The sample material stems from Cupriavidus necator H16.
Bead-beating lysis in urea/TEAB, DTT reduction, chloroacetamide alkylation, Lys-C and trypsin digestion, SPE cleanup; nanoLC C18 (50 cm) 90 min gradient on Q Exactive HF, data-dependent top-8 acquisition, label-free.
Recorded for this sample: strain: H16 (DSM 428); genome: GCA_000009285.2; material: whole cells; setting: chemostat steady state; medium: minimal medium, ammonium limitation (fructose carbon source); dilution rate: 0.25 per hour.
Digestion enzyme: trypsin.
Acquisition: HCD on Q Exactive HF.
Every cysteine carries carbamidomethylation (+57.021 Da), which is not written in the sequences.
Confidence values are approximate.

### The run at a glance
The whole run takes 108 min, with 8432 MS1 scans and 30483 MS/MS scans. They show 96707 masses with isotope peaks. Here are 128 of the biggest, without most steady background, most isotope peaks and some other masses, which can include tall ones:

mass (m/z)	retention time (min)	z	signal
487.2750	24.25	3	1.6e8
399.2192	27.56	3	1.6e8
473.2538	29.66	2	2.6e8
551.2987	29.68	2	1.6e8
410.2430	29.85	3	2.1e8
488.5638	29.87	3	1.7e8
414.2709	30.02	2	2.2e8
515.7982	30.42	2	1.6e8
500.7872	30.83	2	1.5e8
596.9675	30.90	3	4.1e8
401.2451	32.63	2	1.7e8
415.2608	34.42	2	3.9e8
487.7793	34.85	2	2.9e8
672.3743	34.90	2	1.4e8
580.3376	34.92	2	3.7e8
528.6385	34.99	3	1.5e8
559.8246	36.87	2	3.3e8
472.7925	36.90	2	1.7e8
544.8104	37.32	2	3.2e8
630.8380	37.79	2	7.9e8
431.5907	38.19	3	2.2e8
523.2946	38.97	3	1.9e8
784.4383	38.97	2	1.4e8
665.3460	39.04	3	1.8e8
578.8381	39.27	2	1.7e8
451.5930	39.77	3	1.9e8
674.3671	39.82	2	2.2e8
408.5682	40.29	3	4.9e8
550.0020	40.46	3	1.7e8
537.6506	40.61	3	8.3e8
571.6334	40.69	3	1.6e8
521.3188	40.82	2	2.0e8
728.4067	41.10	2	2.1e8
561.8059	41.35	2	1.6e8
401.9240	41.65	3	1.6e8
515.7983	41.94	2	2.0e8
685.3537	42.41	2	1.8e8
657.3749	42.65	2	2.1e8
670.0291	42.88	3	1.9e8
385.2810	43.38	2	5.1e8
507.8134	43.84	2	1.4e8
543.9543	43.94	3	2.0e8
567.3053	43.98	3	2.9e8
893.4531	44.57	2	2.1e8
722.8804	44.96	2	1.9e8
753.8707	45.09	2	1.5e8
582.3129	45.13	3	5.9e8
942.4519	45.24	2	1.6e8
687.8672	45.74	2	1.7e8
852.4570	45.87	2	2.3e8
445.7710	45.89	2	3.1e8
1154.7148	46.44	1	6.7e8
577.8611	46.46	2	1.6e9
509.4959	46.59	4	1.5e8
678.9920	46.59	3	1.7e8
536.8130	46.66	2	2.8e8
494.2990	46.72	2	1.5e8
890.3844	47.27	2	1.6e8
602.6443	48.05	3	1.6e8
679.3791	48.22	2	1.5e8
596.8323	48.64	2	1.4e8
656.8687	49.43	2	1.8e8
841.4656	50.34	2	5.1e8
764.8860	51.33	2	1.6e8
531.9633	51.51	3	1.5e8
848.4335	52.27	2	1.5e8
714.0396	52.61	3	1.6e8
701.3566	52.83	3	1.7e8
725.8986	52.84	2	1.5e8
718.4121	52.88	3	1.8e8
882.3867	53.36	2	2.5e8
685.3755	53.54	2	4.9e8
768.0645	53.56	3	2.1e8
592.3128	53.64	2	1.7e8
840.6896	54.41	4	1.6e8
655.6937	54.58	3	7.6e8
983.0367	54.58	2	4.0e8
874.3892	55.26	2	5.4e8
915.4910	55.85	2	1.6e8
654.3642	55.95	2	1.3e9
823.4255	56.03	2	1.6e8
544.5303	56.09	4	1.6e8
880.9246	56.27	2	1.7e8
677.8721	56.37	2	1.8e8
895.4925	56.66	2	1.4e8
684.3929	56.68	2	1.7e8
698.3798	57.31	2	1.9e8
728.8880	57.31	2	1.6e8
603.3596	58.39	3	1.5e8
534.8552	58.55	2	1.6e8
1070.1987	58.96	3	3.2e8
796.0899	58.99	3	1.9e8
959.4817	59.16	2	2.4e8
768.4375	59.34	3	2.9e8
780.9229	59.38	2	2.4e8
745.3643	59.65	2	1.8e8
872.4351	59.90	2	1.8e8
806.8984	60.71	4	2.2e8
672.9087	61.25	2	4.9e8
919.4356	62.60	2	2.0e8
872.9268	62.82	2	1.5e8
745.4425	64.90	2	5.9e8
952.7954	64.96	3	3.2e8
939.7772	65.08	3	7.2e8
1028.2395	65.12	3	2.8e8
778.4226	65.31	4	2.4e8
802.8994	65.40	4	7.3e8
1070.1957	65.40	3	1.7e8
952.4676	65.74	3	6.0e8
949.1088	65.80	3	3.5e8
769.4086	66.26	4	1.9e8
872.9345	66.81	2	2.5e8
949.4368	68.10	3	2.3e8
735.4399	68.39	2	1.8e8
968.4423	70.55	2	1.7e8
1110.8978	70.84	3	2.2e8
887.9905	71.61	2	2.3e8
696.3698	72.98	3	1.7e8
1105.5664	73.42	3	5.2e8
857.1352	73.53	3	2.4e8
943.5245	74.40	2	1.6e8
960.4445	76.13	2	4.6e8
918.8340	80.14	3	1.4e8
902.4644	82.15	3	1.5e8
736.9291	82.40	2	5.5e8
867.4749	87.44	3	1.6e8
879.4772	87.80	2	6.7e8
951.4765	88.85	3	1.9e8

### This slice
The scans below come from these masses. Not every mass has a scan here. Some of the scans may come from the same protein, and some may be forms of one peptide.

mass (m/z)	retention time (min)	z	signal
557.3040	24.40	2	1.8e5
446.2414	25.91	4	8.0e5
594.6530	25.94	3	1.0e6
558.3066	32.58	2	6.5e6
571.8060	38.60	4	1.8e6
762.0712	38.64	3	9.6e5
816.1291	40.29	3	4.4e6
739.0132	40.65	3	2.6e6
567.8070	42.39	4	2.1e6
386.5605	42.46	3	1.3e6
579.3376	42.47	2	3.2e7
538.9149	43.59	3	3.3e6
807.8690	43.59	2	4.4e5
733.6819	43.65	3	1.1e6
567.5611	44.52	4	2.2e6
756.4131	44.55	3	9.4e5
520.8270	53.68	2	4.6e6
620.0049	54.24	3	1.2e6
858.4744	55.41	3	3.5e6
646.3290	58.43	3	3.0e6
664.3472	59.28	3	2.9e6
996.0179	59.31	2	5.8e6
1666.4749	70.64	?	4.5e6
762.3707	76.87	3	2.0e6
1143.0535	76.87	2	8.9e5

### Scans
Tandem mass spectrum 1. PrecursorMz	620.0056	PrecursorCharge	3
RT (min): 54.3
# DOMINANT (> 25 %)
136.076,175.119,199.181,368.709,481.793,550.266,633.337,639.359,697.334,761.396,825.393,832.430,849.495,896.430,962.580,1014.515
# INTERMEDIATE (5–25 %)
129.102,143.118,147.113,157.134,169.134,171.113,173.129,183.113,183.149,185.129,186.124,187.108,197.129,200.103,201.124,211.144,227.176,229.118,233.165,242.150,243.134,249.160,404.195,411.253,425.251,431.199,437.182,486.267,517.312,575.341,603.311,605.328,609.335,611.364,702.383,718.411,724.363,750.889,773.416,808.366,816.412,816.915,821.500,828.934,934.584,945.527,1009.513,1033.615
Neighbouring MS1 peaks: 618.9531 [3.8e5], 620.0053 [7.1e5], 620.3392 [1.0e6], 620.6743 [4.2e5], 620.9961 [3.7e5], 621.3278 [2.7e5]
Possible identities:
* GATGRPVPLLAQFLM(+15.99)DR - almost certain, 99%
Protein: Probable cytosol aminopeptidase (pepA, Q0K7F5)
Fragment matches: 157.134: int. LA-CO | 169.134: int. PV-CO | 175.119: y(1)+ | 183.149: int. PL-CO | 185.129: int. LA | 197.129: int. PV | 199.181: int. LL-CO | 200.103: int. AQ | 211.144: int. PL | 227.176: int. LL | 368.709: b(8)++ | 404.195: y(6)-H2O++ | 425.251: b(9)++ | 437.182: y(3)+ | 481.793: b(10)++ | 486.267: y(4)-CH4SO+ | 517.312: b(11)++ | 550.266: y(4)+ | 611.364: a(7)+ | 633.337: y(5)-CH4SO+ | 639.359: b(7)+ | 697.334: y(5)+ | 761.396: y(6)-CH4SO+ | 808.366: y(6)-NH3+ | 821.500: a(9)+ | 825.393: y(6)+ | 832.430: y(7)-CH4SO+ | 849.495: b(9)+ | 896.430: y(7)+ | 934.584: a(10)+ | 962.580: b(10)+ | 1009.513: y(8)+ | 1033.615: b(11)+

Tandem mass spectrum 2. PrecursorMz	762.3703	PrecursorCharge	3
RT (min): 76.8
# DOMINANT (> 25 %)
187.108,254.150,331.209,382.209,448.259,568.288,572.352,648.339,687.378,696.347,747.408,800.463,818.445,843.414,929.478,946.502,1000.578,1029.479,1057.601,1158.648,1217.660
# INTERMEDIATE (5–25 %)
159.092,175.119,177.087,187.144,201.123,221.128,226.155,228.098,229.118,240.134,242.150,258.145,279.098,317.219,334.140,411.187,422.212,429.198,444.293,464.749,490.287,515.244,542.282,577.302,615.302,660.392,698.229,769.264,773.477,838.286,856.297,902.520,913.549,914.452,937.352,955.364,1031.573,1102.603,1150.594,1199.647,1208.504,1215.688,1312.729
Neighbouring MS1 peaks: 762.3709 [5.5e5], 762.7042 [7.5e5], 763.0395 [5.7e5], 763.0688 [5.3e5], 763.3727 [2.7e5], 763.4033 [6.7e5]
Possible identities:
* YDMCGAASVLGTIQAVAEMGLK - almost certain, 99%
Protein: Probable cytosol aminopeptidase (pepA, Q0K7F5)
Fragment matches: 240.134: int. ASV-H2O | 242.150: int. AVA | 258.145: int. ASV | 279.098: b(2)+ | 317.219: y(3)+ | 448.259: y(4)+ | 464.749: y(9)-H2O++ | 577.302: y(5)+ | 648.339: y(6)+ | 698.229: b(6)+ | 747.408: y(7)+ | 769.264: b(7)+ | 818.445: y(8)+ | 838.286: b(8)-H2O+ | 856.297: b(8)+ | 929.478: y(9)-NH3+ | 937.352: b(9)-H2O+ | 946.502: y(9)+ | 955.364: b(9)+ | 1199.647: y(12)-H2O+ | 1208.504: b(12)-H2O+ | 1217.660: y(12)+ | 1312.729: y(13)-H2O+

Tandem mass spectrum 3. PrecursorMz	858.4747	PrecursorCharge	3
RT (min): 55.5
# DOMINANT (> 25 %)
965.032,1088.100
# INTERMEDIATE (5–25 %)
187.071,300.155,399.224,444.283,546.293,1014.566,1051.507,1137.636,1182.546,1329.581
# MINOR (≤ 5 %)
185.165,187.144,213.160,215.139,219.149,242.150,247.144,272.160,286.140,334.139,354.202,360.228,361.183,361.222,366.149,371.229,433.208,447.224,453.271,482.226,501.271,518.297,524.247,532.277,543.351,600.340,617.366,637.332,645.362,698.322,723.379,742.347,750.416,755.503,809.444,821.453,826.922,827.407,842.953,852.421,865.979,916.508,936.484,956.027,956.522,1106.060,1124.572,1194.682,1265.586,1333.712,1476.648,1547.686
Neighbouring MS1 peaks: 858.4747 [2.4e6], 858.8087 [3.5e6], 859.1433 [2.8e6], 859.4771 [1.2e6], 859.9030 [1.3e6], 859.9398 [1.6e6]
Possible identities:
* GEIVFVPTIQRPSLALEVQAYSR - almost certain, 99%
Protein: ATPase (PHG370, Q7WWX2)
Fragment matches: 185.165: int. IV-CO | 187.071: b(2)+ | 187.144: int. TI-CO | 213.160: int. IV | 215.139: int. TI | 219.149: int. VF-CO | 247.144: int. VF | 272.160: a(3)+ | 300.155: b(3)+ | 360.228: int. IVF | 371.229: a(4)+ | 399.224: b(4)+ | 518.297: a(5)+ | 546.293: b(5)+ | 617.366: a(6)+ | 645.362: b(6)+ | 723.379: y(6)+ | 809.444: y(14)++ | 852.421: y(7)+ | 865.979: y(15)++ | 916.508: y(16)++ | 956.027: y(17)-H2O++ | 956.522: y(17)-NH3++ | 965.032: y(17)++ | 1014.566: y(18)++ | 1088.100: y(19)++ | 1137.636: y(20)++ | 1333.712: y(12)+
Another precursor seems to contribute: AVAFM(+15.99)MDDALLYGER [z=2] - 242.150: b(3)+ | 361.183: y(3)+ | 524.247: y(4)+ | 637.332: y(5)+ | 750.416: y(6)+ | 821.453: y(7)+ | 936.484: y(8)+ | 1051.507: y(9)+ | 1182.546: y(10)+ | 1329.581: y(11)+ | 1476.648: y(12)+ | 1547.686: y(13)+

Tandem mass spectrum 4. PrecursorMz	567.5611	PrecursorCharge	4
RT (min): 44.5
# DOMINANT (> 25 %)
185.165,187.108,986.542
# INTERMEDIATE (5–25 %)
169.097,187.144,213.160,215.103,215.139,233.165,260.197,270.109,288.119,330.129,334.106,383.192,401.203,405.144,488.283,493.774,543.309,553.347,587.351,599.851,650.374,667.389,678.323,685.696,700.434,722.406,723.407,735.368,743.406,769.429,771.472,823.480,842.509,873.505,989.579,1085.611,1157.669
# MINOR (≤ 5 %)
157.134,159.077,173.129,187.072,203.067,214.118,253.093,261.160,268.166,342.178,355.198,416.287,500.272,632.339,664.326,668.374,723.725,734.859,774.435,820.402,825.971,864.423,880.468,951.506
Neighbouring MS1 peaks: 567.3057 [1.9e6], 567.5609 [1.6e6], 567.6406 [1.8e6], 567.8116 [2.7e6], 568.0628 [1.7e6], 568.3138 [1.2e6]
Possible identities:
* VLSDMAIHDKPAFAAIVNQVK - almost certain, 99%
Protein: Large ribosomal subunit protein bL20 (rplT, Q0KBZ0)
Fragment matches: 185.165: a(2)+ | 213.160: b(2)+ | 334.106: int. SDM | 342.178: int. VNQ | 405.144: int. SDMA | 488.283: y(4)+ | 587.351: y(5)+ | 685.696: y(19)+++ | 700.434: y(6)+ | 769.429: y(14)++ | 771.472: y(7)+ | 825.971: y(15)++ | 842.509: y(8)+ | 989.579: y(9)+ | 1157.669: y(11)+
Another precursor seems to contribute: DVDATIVYGVNHGVLK [z=3] - 215.103: b(2)+ | 260.197: y(2)+ | 330.129: b(3)+ | 416.287: y(4)+ | 553.347: y(5)+ | 667.389: y(6)+ | 823.480: y(8)+ | 986.542: y(9)+ | 1085.611: y(10)+

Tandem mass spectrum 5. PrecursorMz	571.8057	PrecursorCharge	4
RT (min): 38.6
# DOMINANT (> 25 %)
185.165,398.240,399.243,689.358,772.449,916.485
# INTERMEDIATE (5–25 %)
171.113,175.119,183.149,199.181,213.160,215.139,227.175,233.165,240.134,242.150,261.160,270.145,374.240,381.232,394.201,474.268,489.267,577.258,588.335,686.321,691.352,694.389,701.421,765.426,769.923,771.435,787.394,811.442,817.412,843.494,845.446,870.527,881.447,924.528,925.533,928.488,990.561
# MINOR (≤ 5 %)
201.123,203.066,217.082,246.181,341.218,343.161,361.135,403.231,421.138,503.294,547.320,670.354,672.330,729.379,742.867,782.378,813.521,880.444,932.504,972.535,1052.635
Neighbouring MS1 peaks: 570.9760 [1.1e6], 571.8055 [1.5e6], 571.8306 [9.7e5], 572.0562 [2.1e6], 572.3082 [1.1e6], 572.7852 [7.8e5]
Possible identities:
* VLSDM(+15.99)AIHDKPAFAAIVN(+0.98)QVK - almost certain, 98%
Protein: Large ribosomal subunit protein bL20 (rplT, Q0KBZ0)
Fragment matches: 185.165: a(2)+ | 213.160: b(2)+ | 246.181: y(2)+ | 343.161: int. VN(+0.98)Q | 374.240: y(3)+ | 403.231: int. FAAI | 421.138: int. SDM(+15.99)A | 489.267: y(4)+ | 588.335: y(5)+ | 691.352: y(19)+++ | 701.421: y(6)+ | 769.923: y(14)++ | 772.449: y(7)+ | 843.494: y(8)+ | 990.561: y(9)+

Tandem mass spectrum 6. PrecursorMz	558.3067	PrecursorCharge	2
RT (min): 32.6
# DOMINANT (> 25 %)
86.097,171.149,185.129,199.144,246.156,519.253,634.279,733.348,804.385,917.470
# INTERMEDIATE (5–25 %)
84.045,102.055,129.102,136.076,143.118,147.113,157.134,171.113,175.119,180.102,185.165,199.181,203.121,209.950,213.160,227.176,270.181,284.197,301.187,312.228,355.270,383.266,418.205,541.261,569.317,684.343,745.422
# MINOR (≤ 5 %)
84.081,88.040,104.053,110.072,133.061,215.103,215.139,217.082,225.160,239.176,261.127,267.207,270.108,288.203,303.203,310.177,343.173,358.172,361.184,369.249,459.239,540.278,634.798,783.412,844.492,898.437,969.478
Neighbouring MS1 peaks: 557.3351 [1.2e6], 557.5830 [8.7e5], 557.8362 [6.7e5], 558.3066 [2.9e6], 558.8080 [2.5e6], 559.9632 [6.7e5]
Possible identities:
* VVIAVDTGN(+0.98)AR - almost certain, 99%
Protein: Probable cytosol aminopeptidase (pepA, Q0K7F5)
Fragment matches: 86.097: immonium L/I | 88.040: immonium D | 143.118: int. AV-CO | 157.134: int. IA-CO | 171.113: int. AV | 171.149: a(2)+ | 175.119: y(1)+ | 185.129: int. IA | 185.165: int. VI-CO | 199.144: b(2)+ | 213.160: int. VI | 215.103: int. VD | 217.082: int. DT | 246.156: y(2)+ | 284.197: int. VIA | 312.228: b(3)+ | 343.173: y(3)-H2O+ | 355.270: a(4)+ | 358.172: y(7)-H2O++ | 361.184: y(3)+ | 383.266: b(4)+ | 418.205: y(4)+ | 459.239: y(9)++ | 519.253: y(5)+ | 634.279: y(6)+ | 733.348: y(7)+ | 804.385: y(8)+ | 917.470: y(9)+

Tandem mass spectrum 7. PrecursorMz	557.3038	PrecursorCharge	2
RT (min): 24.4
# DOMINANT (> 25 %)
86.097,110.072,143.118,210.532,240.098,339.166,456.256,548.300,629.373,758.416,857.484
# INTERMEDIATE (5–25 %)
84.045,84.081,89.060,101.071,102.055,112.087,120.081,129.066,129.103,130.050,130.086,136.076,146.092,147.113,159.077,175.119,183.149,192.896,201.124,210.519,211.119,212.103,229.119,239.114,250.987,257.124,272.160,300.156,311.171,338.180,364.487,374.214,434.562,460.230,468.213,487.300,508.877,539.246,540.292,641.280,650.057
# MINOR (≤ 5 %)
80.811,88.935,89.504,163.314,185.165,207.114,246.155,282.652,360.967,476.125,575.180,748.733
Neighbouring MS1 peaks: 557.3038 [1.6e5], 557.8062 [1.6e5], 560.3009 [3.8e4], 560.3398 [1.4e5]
Possible identities:
* QQVEAALQAR - almost certain, 99%
Protein: Phenylalanine--tRNA ligase alpha subunit (pheS, Q0KBY9)
Fragment matches: 84.045: immonium E-H2O | 86.097: immonium L/I | 101.071: a(1)+ | 102.055: immonium E | 112.087: immonium R-NH3 | 175.119: y(1)+ | 201.124: int. VE-CO | 229.119: int. VE | 239.114: b(2)-H2O+ | 240.098: b(2)-NH3+ | 246.155: y(2)+ | 257.124: b(2)+ | 300.156: int. VEA | 338.180: b(3)-H2O+ | 339.166: b(3)-NH3+ | 374.214: y(3)+ | 468.213: b(4)-NH3+ | 487.300: y(4)+ | 539.246: b(5)-NH3+ | 548.300: precursor-H2O++ | 629.373: y(6)+ | 758.416: y(7)+ | 857.484: y(8)+

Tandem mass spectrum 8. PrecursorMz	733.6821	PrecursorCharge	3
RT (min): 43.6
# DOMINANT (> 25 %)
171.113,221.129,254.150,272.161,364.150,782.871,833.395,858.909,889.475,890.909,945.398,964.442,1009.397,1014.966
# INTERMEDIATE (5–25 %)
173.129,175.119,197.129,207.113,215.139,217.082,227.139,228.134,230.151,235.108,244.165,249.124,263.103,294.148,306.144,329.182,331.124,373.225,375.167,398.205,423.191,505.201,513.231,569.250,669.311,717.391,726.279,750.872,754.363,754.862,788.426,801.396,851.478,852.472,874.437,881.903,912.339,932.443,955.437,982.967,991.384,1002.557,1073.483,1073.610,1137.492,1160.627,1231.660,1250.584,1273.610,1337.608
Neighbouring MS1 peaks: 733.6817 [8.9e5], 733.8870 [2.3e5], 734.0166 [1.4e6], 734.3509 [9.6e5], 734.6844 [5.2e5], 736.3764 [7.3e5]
Possible identities:
* GITFDTGGISLKPGEGMDEM(+15.99)K - almost certain, 99%
Protein: Probable cytosol aminopeptidase (pepA, Q0K7F5)
Fragment matches: 171.113: b(2)+ | 197.129: int. IT-H2O | 215.139: int. IT | 217.082: int. DT | 221.129: int. TF-CO | 228.134: int. GGI | 230.151: y(2)-CH4SO+ | 244.165: a(3)+ | 249.124: int. TF | 254.150: b(3)-H2O+ | 263.103: int. FD | 272.161: b(3)+ | 294.148: y(2)+ | 329.182: int. TGGI | 331.124: int. DTGG | 364.150: int. TFD | 423.191: y(3)+ | 505.201: y(9)++ | 569.250: y(10)++ | 669.311: y(12)++ | 726.279: y(6)+ | 750.872: y(15)-CH4SO++ | 754.363: y(14)++ | 754.862: y(14)++ 13C | 782.871: y(15)++ | 801.396: y(16)-CH4SO++ | 833.395: y(16)++ | 858.909: y(17)-CH4SO++ | 881.903: y(17)-H2O++ | 890.909: y(17)++ | 912.339: y(8)+ | 932.443: y(18)-CH4SO++ | 945.398: y(9)-CH4SO+ | 955.437: y(18)-H2O++ | 964.442: y(18)++ | 982.967: y(19)-CH4SO++ | 991.384: y(9)-H2O+ | 1009.397: y(9)+ | 1014.966: y(19)++ | 1137.492: y(10)+ | 1250.584: y(11)+ | 1273.610: y(12)-CH4SO+ | 1337.608: y(12)+
Another precursor seems to contribute: YAASALTAAAELSAR [z=2] - 175.119: y(1)+ | 235.108: b(2)+ | 306.144: b(3)+ | 717.391: y(7)+ | 788.426: y(8)+ | 889.475: y(9)+ | 1002.557: y(10)+ | 1160.627: y(12)+ | 1231.660: y(13)+

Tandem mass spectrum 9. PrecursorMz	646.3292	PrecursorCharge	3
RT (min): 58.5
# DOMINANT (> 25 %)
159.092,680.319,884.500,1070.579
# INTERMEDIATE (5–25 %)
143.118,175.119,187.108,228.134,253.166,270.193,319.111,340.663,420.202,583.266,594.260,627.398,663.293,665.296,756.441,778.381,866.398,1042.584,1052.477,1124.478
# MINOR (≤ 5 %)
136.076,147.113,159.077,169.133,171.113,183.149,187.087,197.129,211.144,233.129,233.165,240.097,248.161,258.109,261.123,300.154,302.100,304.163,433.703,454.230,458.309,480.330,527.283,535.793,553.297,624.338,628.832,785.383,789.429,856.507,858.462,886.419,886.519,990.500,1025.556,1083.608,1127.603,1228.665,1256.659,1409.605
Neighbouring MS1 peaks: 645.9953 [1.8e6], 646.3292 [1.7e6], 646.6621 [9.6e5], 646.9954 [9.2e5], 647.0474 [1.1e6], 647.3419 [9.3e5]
Possible identities:
* LRPLFEQWWPYMNR selected as M+1 - almost certain, 99%
Protein: ATPase (PHG370, Q7WWX2)
Fragment matches: 136.076: immonium Y | 159.092: immonium W | 175.119: y(1)+ | 183.149: int. PL-CO | 211.144: int. PL | 233.129: int. PY-CO | 240.097: int. EQ-H2O | 253.166: b(2)-NH3+ | 258.109: int. EQ | 261.123: int. PY | 270.193: b(2)+ | 340.663: y(5)++ | 420.202: y(3)+ | 433.703: y(6)++ | 480.330: b(4)+ | 527.283: b(8)-NH3++ | 535.793: b(8)++ | 583.266: y(4)+ | 627.398: b(5)+ | 628.832: b(9)++ | 663.293: y(5)-NH3+ | 680.319: y(5)+ | 756.441: b(6)+ | 856.507: a(7)+ | 866.398: y(6)+ | 884.500: b(7)+ | 1042.584: a(8)+ | 1052.477: y(7)+ | 1070.579: b(8)+ | 1228.665: a(9)+ | 1256.659: b(9)+

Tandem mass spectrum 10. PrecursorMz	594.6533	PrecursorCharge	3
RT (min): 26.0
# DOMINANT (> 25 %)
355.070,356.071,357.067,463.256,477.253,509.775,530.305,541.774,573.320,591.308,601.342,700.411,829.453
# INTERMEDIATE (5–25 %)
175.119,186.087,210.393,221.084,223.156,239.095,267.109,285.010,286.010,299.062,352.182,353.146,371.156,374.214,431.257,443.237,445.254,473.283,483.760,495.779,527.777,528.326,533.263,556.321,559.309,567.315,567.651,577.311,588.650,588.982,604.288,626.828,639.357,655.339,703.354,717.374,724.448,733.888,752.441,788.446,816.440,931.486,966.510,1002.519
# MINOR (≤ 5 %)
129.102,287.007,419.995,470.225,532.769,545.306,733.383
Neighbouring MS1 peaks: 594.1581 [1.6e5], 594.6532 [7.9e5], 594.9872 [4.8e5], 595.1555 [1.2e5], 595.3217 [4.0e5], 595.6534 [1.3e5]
Possible identities:
* RGTQLM(+15.99)LHEVAGVGAAR - almost certain, 99%
Protein: Probable cytosol aminopeptidase (pepA, Q0K7F5)
Fragment matches: 175.119: y(1)+ | 267.109: int. HE | 352.182: b(6)++ | 374.214: y(4)+ | 443.237: b(4)+ | 473.283: y(5)+ | 477.253: b(8)++ | 483.760: y(10)++ | 528.326: a(5)+ | 530.305: y(6)+ | 532.769: b(9)-H2O++ | 533.263: b(9)-NH3++ | 541.774: b(9)++ | 556.321: b(5)+ | 573.320: precursor-CH4SO+++ | 588.650: precursor-H2O+++ | 588.982: precursor-NH3+++ | 591.308: b(10)++ | 601.342: y(7)+ | 626.828: b(11)++ | 639.357: b(6)-CH4SO+ | 655.339: b(12)++ | 700.411: y(8)+ | 703.354: b(6)+ | 733.383: b(14)++ | 733.888: b(14)++ 13C | 752.441: b(7)-CH4SO+ | 788.446: a(7)+ | 816.440: b(7)+ | 829.453: y(9)+ | 966.510: y(10)+

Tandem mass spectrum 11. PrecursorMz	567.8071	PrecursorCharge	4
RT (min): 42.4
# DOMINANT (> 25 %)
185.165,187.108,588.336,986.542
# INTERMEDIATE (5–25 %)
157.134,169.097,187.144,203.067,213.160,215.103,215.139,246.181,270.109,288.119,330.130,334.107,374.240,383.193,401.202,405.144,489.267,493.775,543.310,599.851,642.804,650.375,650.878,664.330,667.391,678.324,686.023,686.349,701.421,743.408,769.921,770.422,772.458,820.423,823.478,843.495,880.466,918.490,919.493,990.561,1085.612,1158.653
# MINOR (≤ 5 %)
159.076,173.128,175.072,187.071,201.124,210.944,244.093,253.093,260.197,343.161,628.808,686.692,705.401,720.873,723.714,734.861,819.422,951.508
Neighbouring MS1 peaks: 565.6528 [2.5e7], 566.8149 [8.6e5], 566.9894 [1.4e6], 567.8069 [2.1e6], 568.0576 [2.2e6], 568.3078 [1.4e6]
Against scan 4, this peptide measures about 0.98 Da heavier. The peaks in common include scan 4's b(2)+. Shifted by that mass: scan 4's y(4)+ to 489.267, y(5)+ to 588.336, y(6)+ to 701.421, y(7)+ to 772.458, y(8)+ to 843.495.
Possible identities:
* VLSDMAIHDKPAFAAIVN(+0.98)QVK - almost certain, 98%
Protein: Large ribosomal subunit protein bL20 (rplT, Q0KBZ0)
Fragment matches: 185.165: a(2)+ | 213.160: b(2)+ | 246.181: y(2)+ | 334.107: int. SDM | 343.161: int. VN(+0.98)Q | 374.240: y(3)+ | 405.144: int. SDMA | 489.267: y(4)+ | 588.336: y(5)+ | 686.023: y(19)+++ | 701.421: y(6)+ | 723.714: y(20)+++ | 769.921: y(14)++ | 770.422: y(14)++ 13C | 772.458: y(7)+ | 843.495: y(8)+ | 918.490: y(17)-H2O++ | 990.561: y(9)+ | 1158.653: y(11)+

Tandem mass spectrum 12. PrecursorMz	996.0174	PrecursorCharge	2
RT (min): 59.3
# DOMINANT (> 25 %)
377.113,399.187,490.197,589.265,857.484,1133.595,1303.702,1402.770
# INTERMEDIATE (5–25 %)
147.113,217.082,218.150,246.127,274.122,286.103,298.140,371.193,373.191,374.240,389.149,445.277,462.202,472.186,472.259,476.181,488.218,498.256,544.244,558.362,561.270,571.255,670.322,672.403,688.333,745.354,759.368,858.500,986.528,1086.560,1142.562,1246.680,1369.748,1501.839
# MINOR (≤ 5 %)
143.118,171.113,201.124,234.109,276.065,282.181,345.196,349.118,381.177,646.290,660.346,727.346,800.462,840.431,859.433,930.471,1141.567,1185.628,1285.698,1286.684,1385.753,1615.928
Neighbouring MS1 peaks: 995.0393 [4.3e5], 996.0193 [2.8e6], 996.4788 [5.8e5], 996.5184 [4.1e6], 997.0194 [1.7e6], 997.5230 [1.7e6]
Possible identities:
* TDCLVVGLFEGQNLAGVAK - almost certain, 99%
Protein: Probable cytosol aminopeptidase (pepA, Q0K7F5)
Fragment matches: 143.118: int. GL-CO | 147.113: y(1)+ | 171.113: int. GL | 201.124: y(2)-NH3+ | 217.082: b(2)+ | 218.150: y(2)+ | 246.127: int. CL-CO | 274.122: int. CL | 276.065: int. DC | 349.118: a(3)+ | 373.191: int. CLV | 374.240: y(4)+ | 377.113: b(3)+ | 389.149: int. DCL | 445.277: y(5)+ | 462.202: a(4)+ | 472.186: b(4)-H2O+ | 472.259: int. CLVV | 488.218: int. DCLV | 490.197: b(4)+ | 558.362: y(6)+ | 561.270: a(5)+ | 571.255: b(5)-H2O+ | 589.265: b(5)+ | 670.322: b(6)-H2O+ | 672.403: y(7)+ | 688.333: b(6)+ | 727.346: b(7)-H2O+ | 745.354: b(7)+ | 800.462: y(8)+ | 840.431: b(8)-H2O+ | 857.484: y(9)+ | 986.528: y(10)+ | 1133.595: y(11)+ | 1246.680: y(12)+ | 1285.698: y(13)-H2O+ | 1286.684: y(13)-NH3+ | 1303.702: y(13)+ | 1385.753: y(14)-NH3+ | 1402.770: y(14)+ | 1501.839: y(15)+

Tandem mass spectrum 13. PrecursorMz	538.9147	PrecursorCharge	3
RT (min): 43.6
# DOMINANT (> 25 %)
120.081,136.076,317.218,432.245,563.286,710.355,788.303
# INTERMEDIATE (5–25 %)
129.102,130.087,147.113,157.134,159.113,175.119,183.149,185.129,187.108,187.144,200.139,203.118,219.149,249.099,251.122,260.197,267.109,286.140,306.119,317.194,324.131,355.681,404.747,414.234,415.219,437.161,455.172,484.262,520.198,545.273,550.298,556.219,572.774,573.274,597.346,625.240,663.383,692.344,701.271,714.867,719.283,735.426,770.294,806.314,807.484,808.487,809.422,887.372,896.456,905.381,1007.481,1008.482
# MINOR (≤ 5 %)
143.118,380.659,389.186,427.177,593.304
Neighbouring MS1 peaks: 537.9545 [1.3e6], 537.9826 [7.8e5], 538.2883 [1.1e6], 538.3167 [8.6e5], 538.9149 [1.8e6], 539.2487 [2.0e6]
Possible identities:
* EHGMTYSVFMN(+0.98)GLK - almost certain, 99%
Protein: Large ribosomal subunit protein bL20 (rplT, Q0KBZ0)
Fragment matches: 120.081: immonium F | 129.102: y(1)-H2O+ | 130.087: y(1)-NH3+ | 136.076: immonium Y | 147.113: y(1)+ | 159.113: y(3)++ | 187.108: int. SV | 249.099: b(2)-H2O+ | 260.197: y(2)+ | 267.109: b(2)+ | 286.140: int. N(+0.98)GL | 306.119: b(3)-H2O+ | 317.218: y(3)+ | 324.131: b(3)+ | 355.681: y(6)++ | 414.234: y(4)-H2O+ | 415.219: y(4)-NH3+ | 427.177: a(4)+ | 432.245: y(4)+ | 437.161: b(4)-H2O+ | 455.172: b(4)+ | 556.219: b(5)+ | 563.286: y(5)+ | 701.271: b(6)-H2O+ | 710.355: y(6)+ | 719.283: b(6)+ | 788.303: b(7)-H2O+ | 806.314: b(7)+ | 809.422: y(7)+ | 887.372: b(8)-H2O+ | 896.456: y(8)+ | 905.381: b(8)+

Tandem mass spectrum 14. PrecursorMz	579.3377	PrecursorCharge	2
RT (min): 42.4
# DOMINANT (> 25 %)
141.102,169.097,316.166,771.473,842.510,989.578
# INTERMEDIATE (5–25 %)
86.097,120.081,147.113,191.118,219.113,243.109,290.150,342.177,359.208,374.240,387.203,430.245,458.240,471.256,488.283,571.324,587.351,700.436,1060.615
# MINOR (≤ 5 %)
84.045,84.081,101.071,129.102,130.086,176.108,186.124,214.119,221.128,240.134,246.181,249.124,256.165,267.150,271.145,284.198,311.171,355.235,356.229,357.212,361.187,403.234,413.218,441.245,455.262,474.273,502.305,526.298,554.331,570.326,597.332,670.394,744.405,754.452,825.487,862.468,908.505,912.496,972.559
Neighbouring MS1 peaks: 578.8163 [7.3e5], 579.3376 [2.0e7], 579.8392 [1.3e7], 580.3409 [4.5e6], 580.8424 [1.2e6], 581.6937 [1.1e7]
Relative to scan 4, this peptide measures about 1109.55 Da lighter. Shared peaks include scan 4's y(4)+, y(5)+, y(6)+, y(7)+, y(8)+ and y(9)+.
Possible identities:
* PAFAAIVNQVK - almost certain, 99%
Protein: Large ribosomal subunit protein bL20 (rplT, Q0KBZ0)
Fragment matches: 84.045: immonium Q-NH3 | 84.081: immonium K-NH3 | 86.097: immonium L/I | 101.071: immonium Q | 120.081: immonium F | 129.102: y(1)-H2O+ | 130.086: y(1)-NH3+ | 141.102: a(2)+ | 147.113: y(1)+ | 169.097: b(2)+ | 186.124: int. VN-CO | 191.118: int. AF-CO | 214.119: int. VN | 219.113: int. AF | 243.109: int. NQ | 246.181: y(2)+ | 256.165: int. AAI | 284.198: int. AIV | 290.150: int. AFA | 316.166: b(3)+ | 342.177: int. VNQ | 355.235: int. AAIV | 356.229: y(3)-H2O+ | 357.212: y(3)-NH3+ | 359.208: a(4)+ | 361.187: int. AFAA | 374.240: y(3)+ | 387.203: b(4)+ | 403.234: int. FAAI | 430.245: a(5)+ | 441.245: int. VNQV | 455.262: int. IVNQ | 458.240: b(5)+ | 471.256: y(4)-NH3+ | 488.283: y(4)+ | 571.324: b(6)+ | 587.351: y(5)+ | 670.394: b(7)+ | 700.436: y(6)+ | 754.452: y(7)-NH3+ | 771.473: y(7)+ | 825.487: y(8)-NH3+ | 842.510: y(8)+ | 912.496: b(9)+ | 972.559: y(9)-NH3+ | 989.578: y(9)+ | 1060.615: y(10)+

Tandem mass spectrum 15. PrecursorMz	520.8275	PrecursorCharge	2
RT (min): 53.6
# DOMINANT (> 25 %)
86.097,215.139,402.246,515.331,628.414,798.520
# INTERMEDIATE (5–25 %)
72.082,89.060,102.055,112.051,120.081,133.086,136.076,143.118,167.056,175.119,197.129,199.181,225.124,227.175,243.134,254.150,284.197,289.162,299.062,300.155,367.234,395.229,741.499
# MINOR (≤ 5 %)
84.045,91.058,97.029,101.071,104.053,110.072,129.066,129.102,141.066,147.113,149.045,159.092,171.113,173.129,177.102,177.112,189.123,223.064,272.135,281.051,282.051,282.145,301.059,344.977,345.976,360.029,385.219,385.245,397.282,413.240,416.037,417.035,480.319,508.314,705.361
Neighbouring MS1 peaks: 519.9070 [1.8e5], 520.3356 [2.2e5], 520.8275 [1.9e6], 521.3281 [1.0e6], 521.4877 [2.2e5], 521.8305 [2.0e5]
Possible identities:
* ELGLLILNR - almost certain, 99%
Protein: ATPase (PHG370, Q7WWX2)
Fragment matches: 84.045: immonium E-H2O | 86.097: immonium L/I | 102.055: a(1)+ | 143.118: int. LG-CO | 171.113: int. LG | 175.119: y(1)+ | 199.181: int. LL-CO | 215.139: a(2)+ | 225.124: b(2)-H2O+ | 227.175: int. LL | 243.134: b(2)+ | 272.135: y(2)-NH3+ | 282.145: b(3)-H2O+ | 284.197: int. LGL | 289.162: y(2)+ | 300.155: b(3)+ | 385.219: y(3)-NH3+ | 385.245: a(4)+ | 395.229: b(4)-H2O+ | 397.282: int. LGLL | 402.246: y(3)+ | 413.240: b(4)+ | 508.314: b(5)-H2O+ | 515.331: y(4)+ | 628.414: y(5)+ | 741.499: y(6)+ | 798.520: y(7)+

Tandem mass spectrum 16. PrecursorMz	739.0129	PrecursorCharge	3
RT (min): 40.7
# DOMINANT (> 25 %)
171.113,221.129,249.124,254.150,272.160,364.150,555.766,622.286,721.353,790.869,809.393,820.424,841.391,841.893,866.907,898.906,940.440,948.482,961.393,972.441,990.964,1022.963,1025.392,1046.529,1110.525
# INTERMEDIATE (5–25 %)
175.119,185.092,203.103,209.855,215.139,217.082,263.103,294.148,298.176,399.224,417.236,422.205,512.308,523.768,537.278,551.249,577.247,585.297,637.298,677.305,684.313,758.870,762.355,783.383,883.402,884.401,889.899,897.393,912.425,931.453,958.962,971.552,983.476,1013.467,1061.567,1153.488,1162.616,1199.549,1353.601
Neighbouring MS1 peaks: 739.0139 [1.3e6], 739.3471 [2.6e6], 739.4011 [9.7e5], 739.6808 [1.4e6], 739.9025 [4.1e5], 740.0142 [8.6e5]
Against scan 8, this peptide measures about 15.99 Da heavier. The peaks in common include scan 8's b(2)+, b(3)+ and y(2)+. Shifted by that mass, divided by the ion's charge: scan 8's y(9)+ to 1025.392, y(10)+ to 1153.488, y(10)++ to 577.247, y(12)+ to 1353.601, y(12)++ to 677.305.
Possible identities:
* GITFDTGGISLKPGEGM(+15.99)DEM(+15.99)K - almost certain, 99%
Protein: Probable cytosol aminopeptidase (pepA, Q0K7F5)
Fragment matches: 171.113: b(2)+ | 254.150: b(3)-H2O+ | 272.160: b(3)+ | 294.148: y(2)+ | 364.150: int. TFD | 577.247: y(10)++ | 677.305: y(12)++ | 758.870: y(15)-CH4SO++ | 762.355: y(14)++ | 790.869: y(15)++ | 809.393: y(16)-CH4SO++ | 841.391: y(16)++ | 841.893: y(16)++ 13C | 866.907: y(17)-CH4SO++ | 889.899: y(17)-H2O++ | 898.906: y(17)++ | 931.453: b(10)-H2O+ | 940.440: y(18)-CH4SO++ | 961.393: y(9)-CH4SO+ | 972.441: y(18)++ | 990.964: y(19)-CH4SO++ | 1022.963: y(19)++ | 1025.392: y(9)+ | 1153.488: y(10)+ | 1353.601: y(12)+
Another precursor seems to contribute: TTLTLQVVAEM(+15.99)QK [z=2] - 203.103: b(2)+ | 417.236: b(4)+ | 422.205: y(3)+ | 551.249: y(4)+ | 622.286: y(5)+ | 721.353: y(6)+ | 820.424: y(7)+ | 948.482: y(8)+ | 1061.567: y(9)+ | 1162.616: y(10)+

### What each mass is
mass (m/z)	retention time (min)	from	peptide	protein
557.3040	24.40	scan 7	QQVEAALQAR	pheS
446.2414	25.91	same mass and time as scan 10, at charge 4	RGTQLM(+15.99)LHEVAGVGAAR	pepA
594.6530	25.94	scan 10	RGTQLM(+15.99)LHEVAGVGAAR	pepA
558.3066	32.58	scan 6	VVIAVDTGN(+0.98)AR	pepA
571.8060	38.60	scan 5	VLSDM(+15.99)AIHDKPAFAAIVN(+0.98)QVK	rplT
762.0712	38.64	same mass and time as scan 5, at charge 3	VLSDM(+15.99)AIHDKPAFAAIVN(+0.98)QVK	rplT
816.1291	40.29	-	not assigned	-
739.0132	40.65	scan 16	GITFDTGGISLKPGEGM(+15.99)DEM(+15.99)K	pepA
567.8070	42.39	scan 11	VLSDMAIHDKPAFAAIVN(+0.98)QVK	rplT
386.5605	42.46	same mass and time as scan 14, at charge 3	PAFAAIVNQVK	rplT
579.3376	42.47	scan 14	PAFAAIVNQVK	rplT
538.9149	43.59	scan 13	EHGMTYSVFMN(+0.98)GLK	rplT
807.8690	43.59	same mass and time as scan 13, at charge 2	EHGMTYSVFMN(+0.98)GLK	rplT
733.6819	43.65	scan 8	GITFDTGGISLKPGEGMDEM(+15.99)K	pepA
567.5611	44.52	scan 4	VLSDMAIHDKPAFAAIVNQVK	rplT
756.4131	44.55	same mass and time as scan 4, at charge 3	VLSDMAIHDKPAFAAIVNQVK	rplT
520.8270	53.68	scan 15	ELGLLILNR	PHG370
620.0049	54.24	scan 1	GATGRPVPLLAQFLM(+15.99)DR	pepA
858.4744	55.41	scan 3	GEIVFVPTIQRPSLALEVQAYSR	PHG370
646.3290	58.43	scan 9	LRPLFEQWWPYMNR selected as M+1	PHG370
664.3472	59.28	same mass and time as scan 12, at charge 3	TDCLVVGLFEGQNLAGVAK	pepA
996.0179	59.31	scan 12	TDCLVVGLFEGQNLAGVAK	pepA
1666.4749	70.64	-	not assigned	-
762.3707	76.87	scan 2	YDMCGAASVLGTIQAVAEMGLK	pepA
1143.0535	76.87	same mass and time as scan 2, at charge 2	YDMCGAASVLGTIQAVAEMGLK	pepA

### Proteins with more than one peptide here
- Scans 1, 2, 6, 8, 10, 12 and 16: 6 peptides of Probable cytosol aminopeptidase (pepA, Q0K7F5). These scans cover residues 23-41, 64-80, 175-185, 285-327 and 494-510 of its 512 residues.
- Scans 3, 9 and 15: 3 peptides of ATPase (PHG370, Q7WWX2). These scans cover residues 98-106, 125-138 and 196-218 of its 283 residues.
- Scans 4, 5, 11, 13 and 14: 3 peptides of Large ribosomal subunit protein bL20 (rplT, Q0KBZ0). These scans cover residues 71-84 and 94-114 of its 118 residues.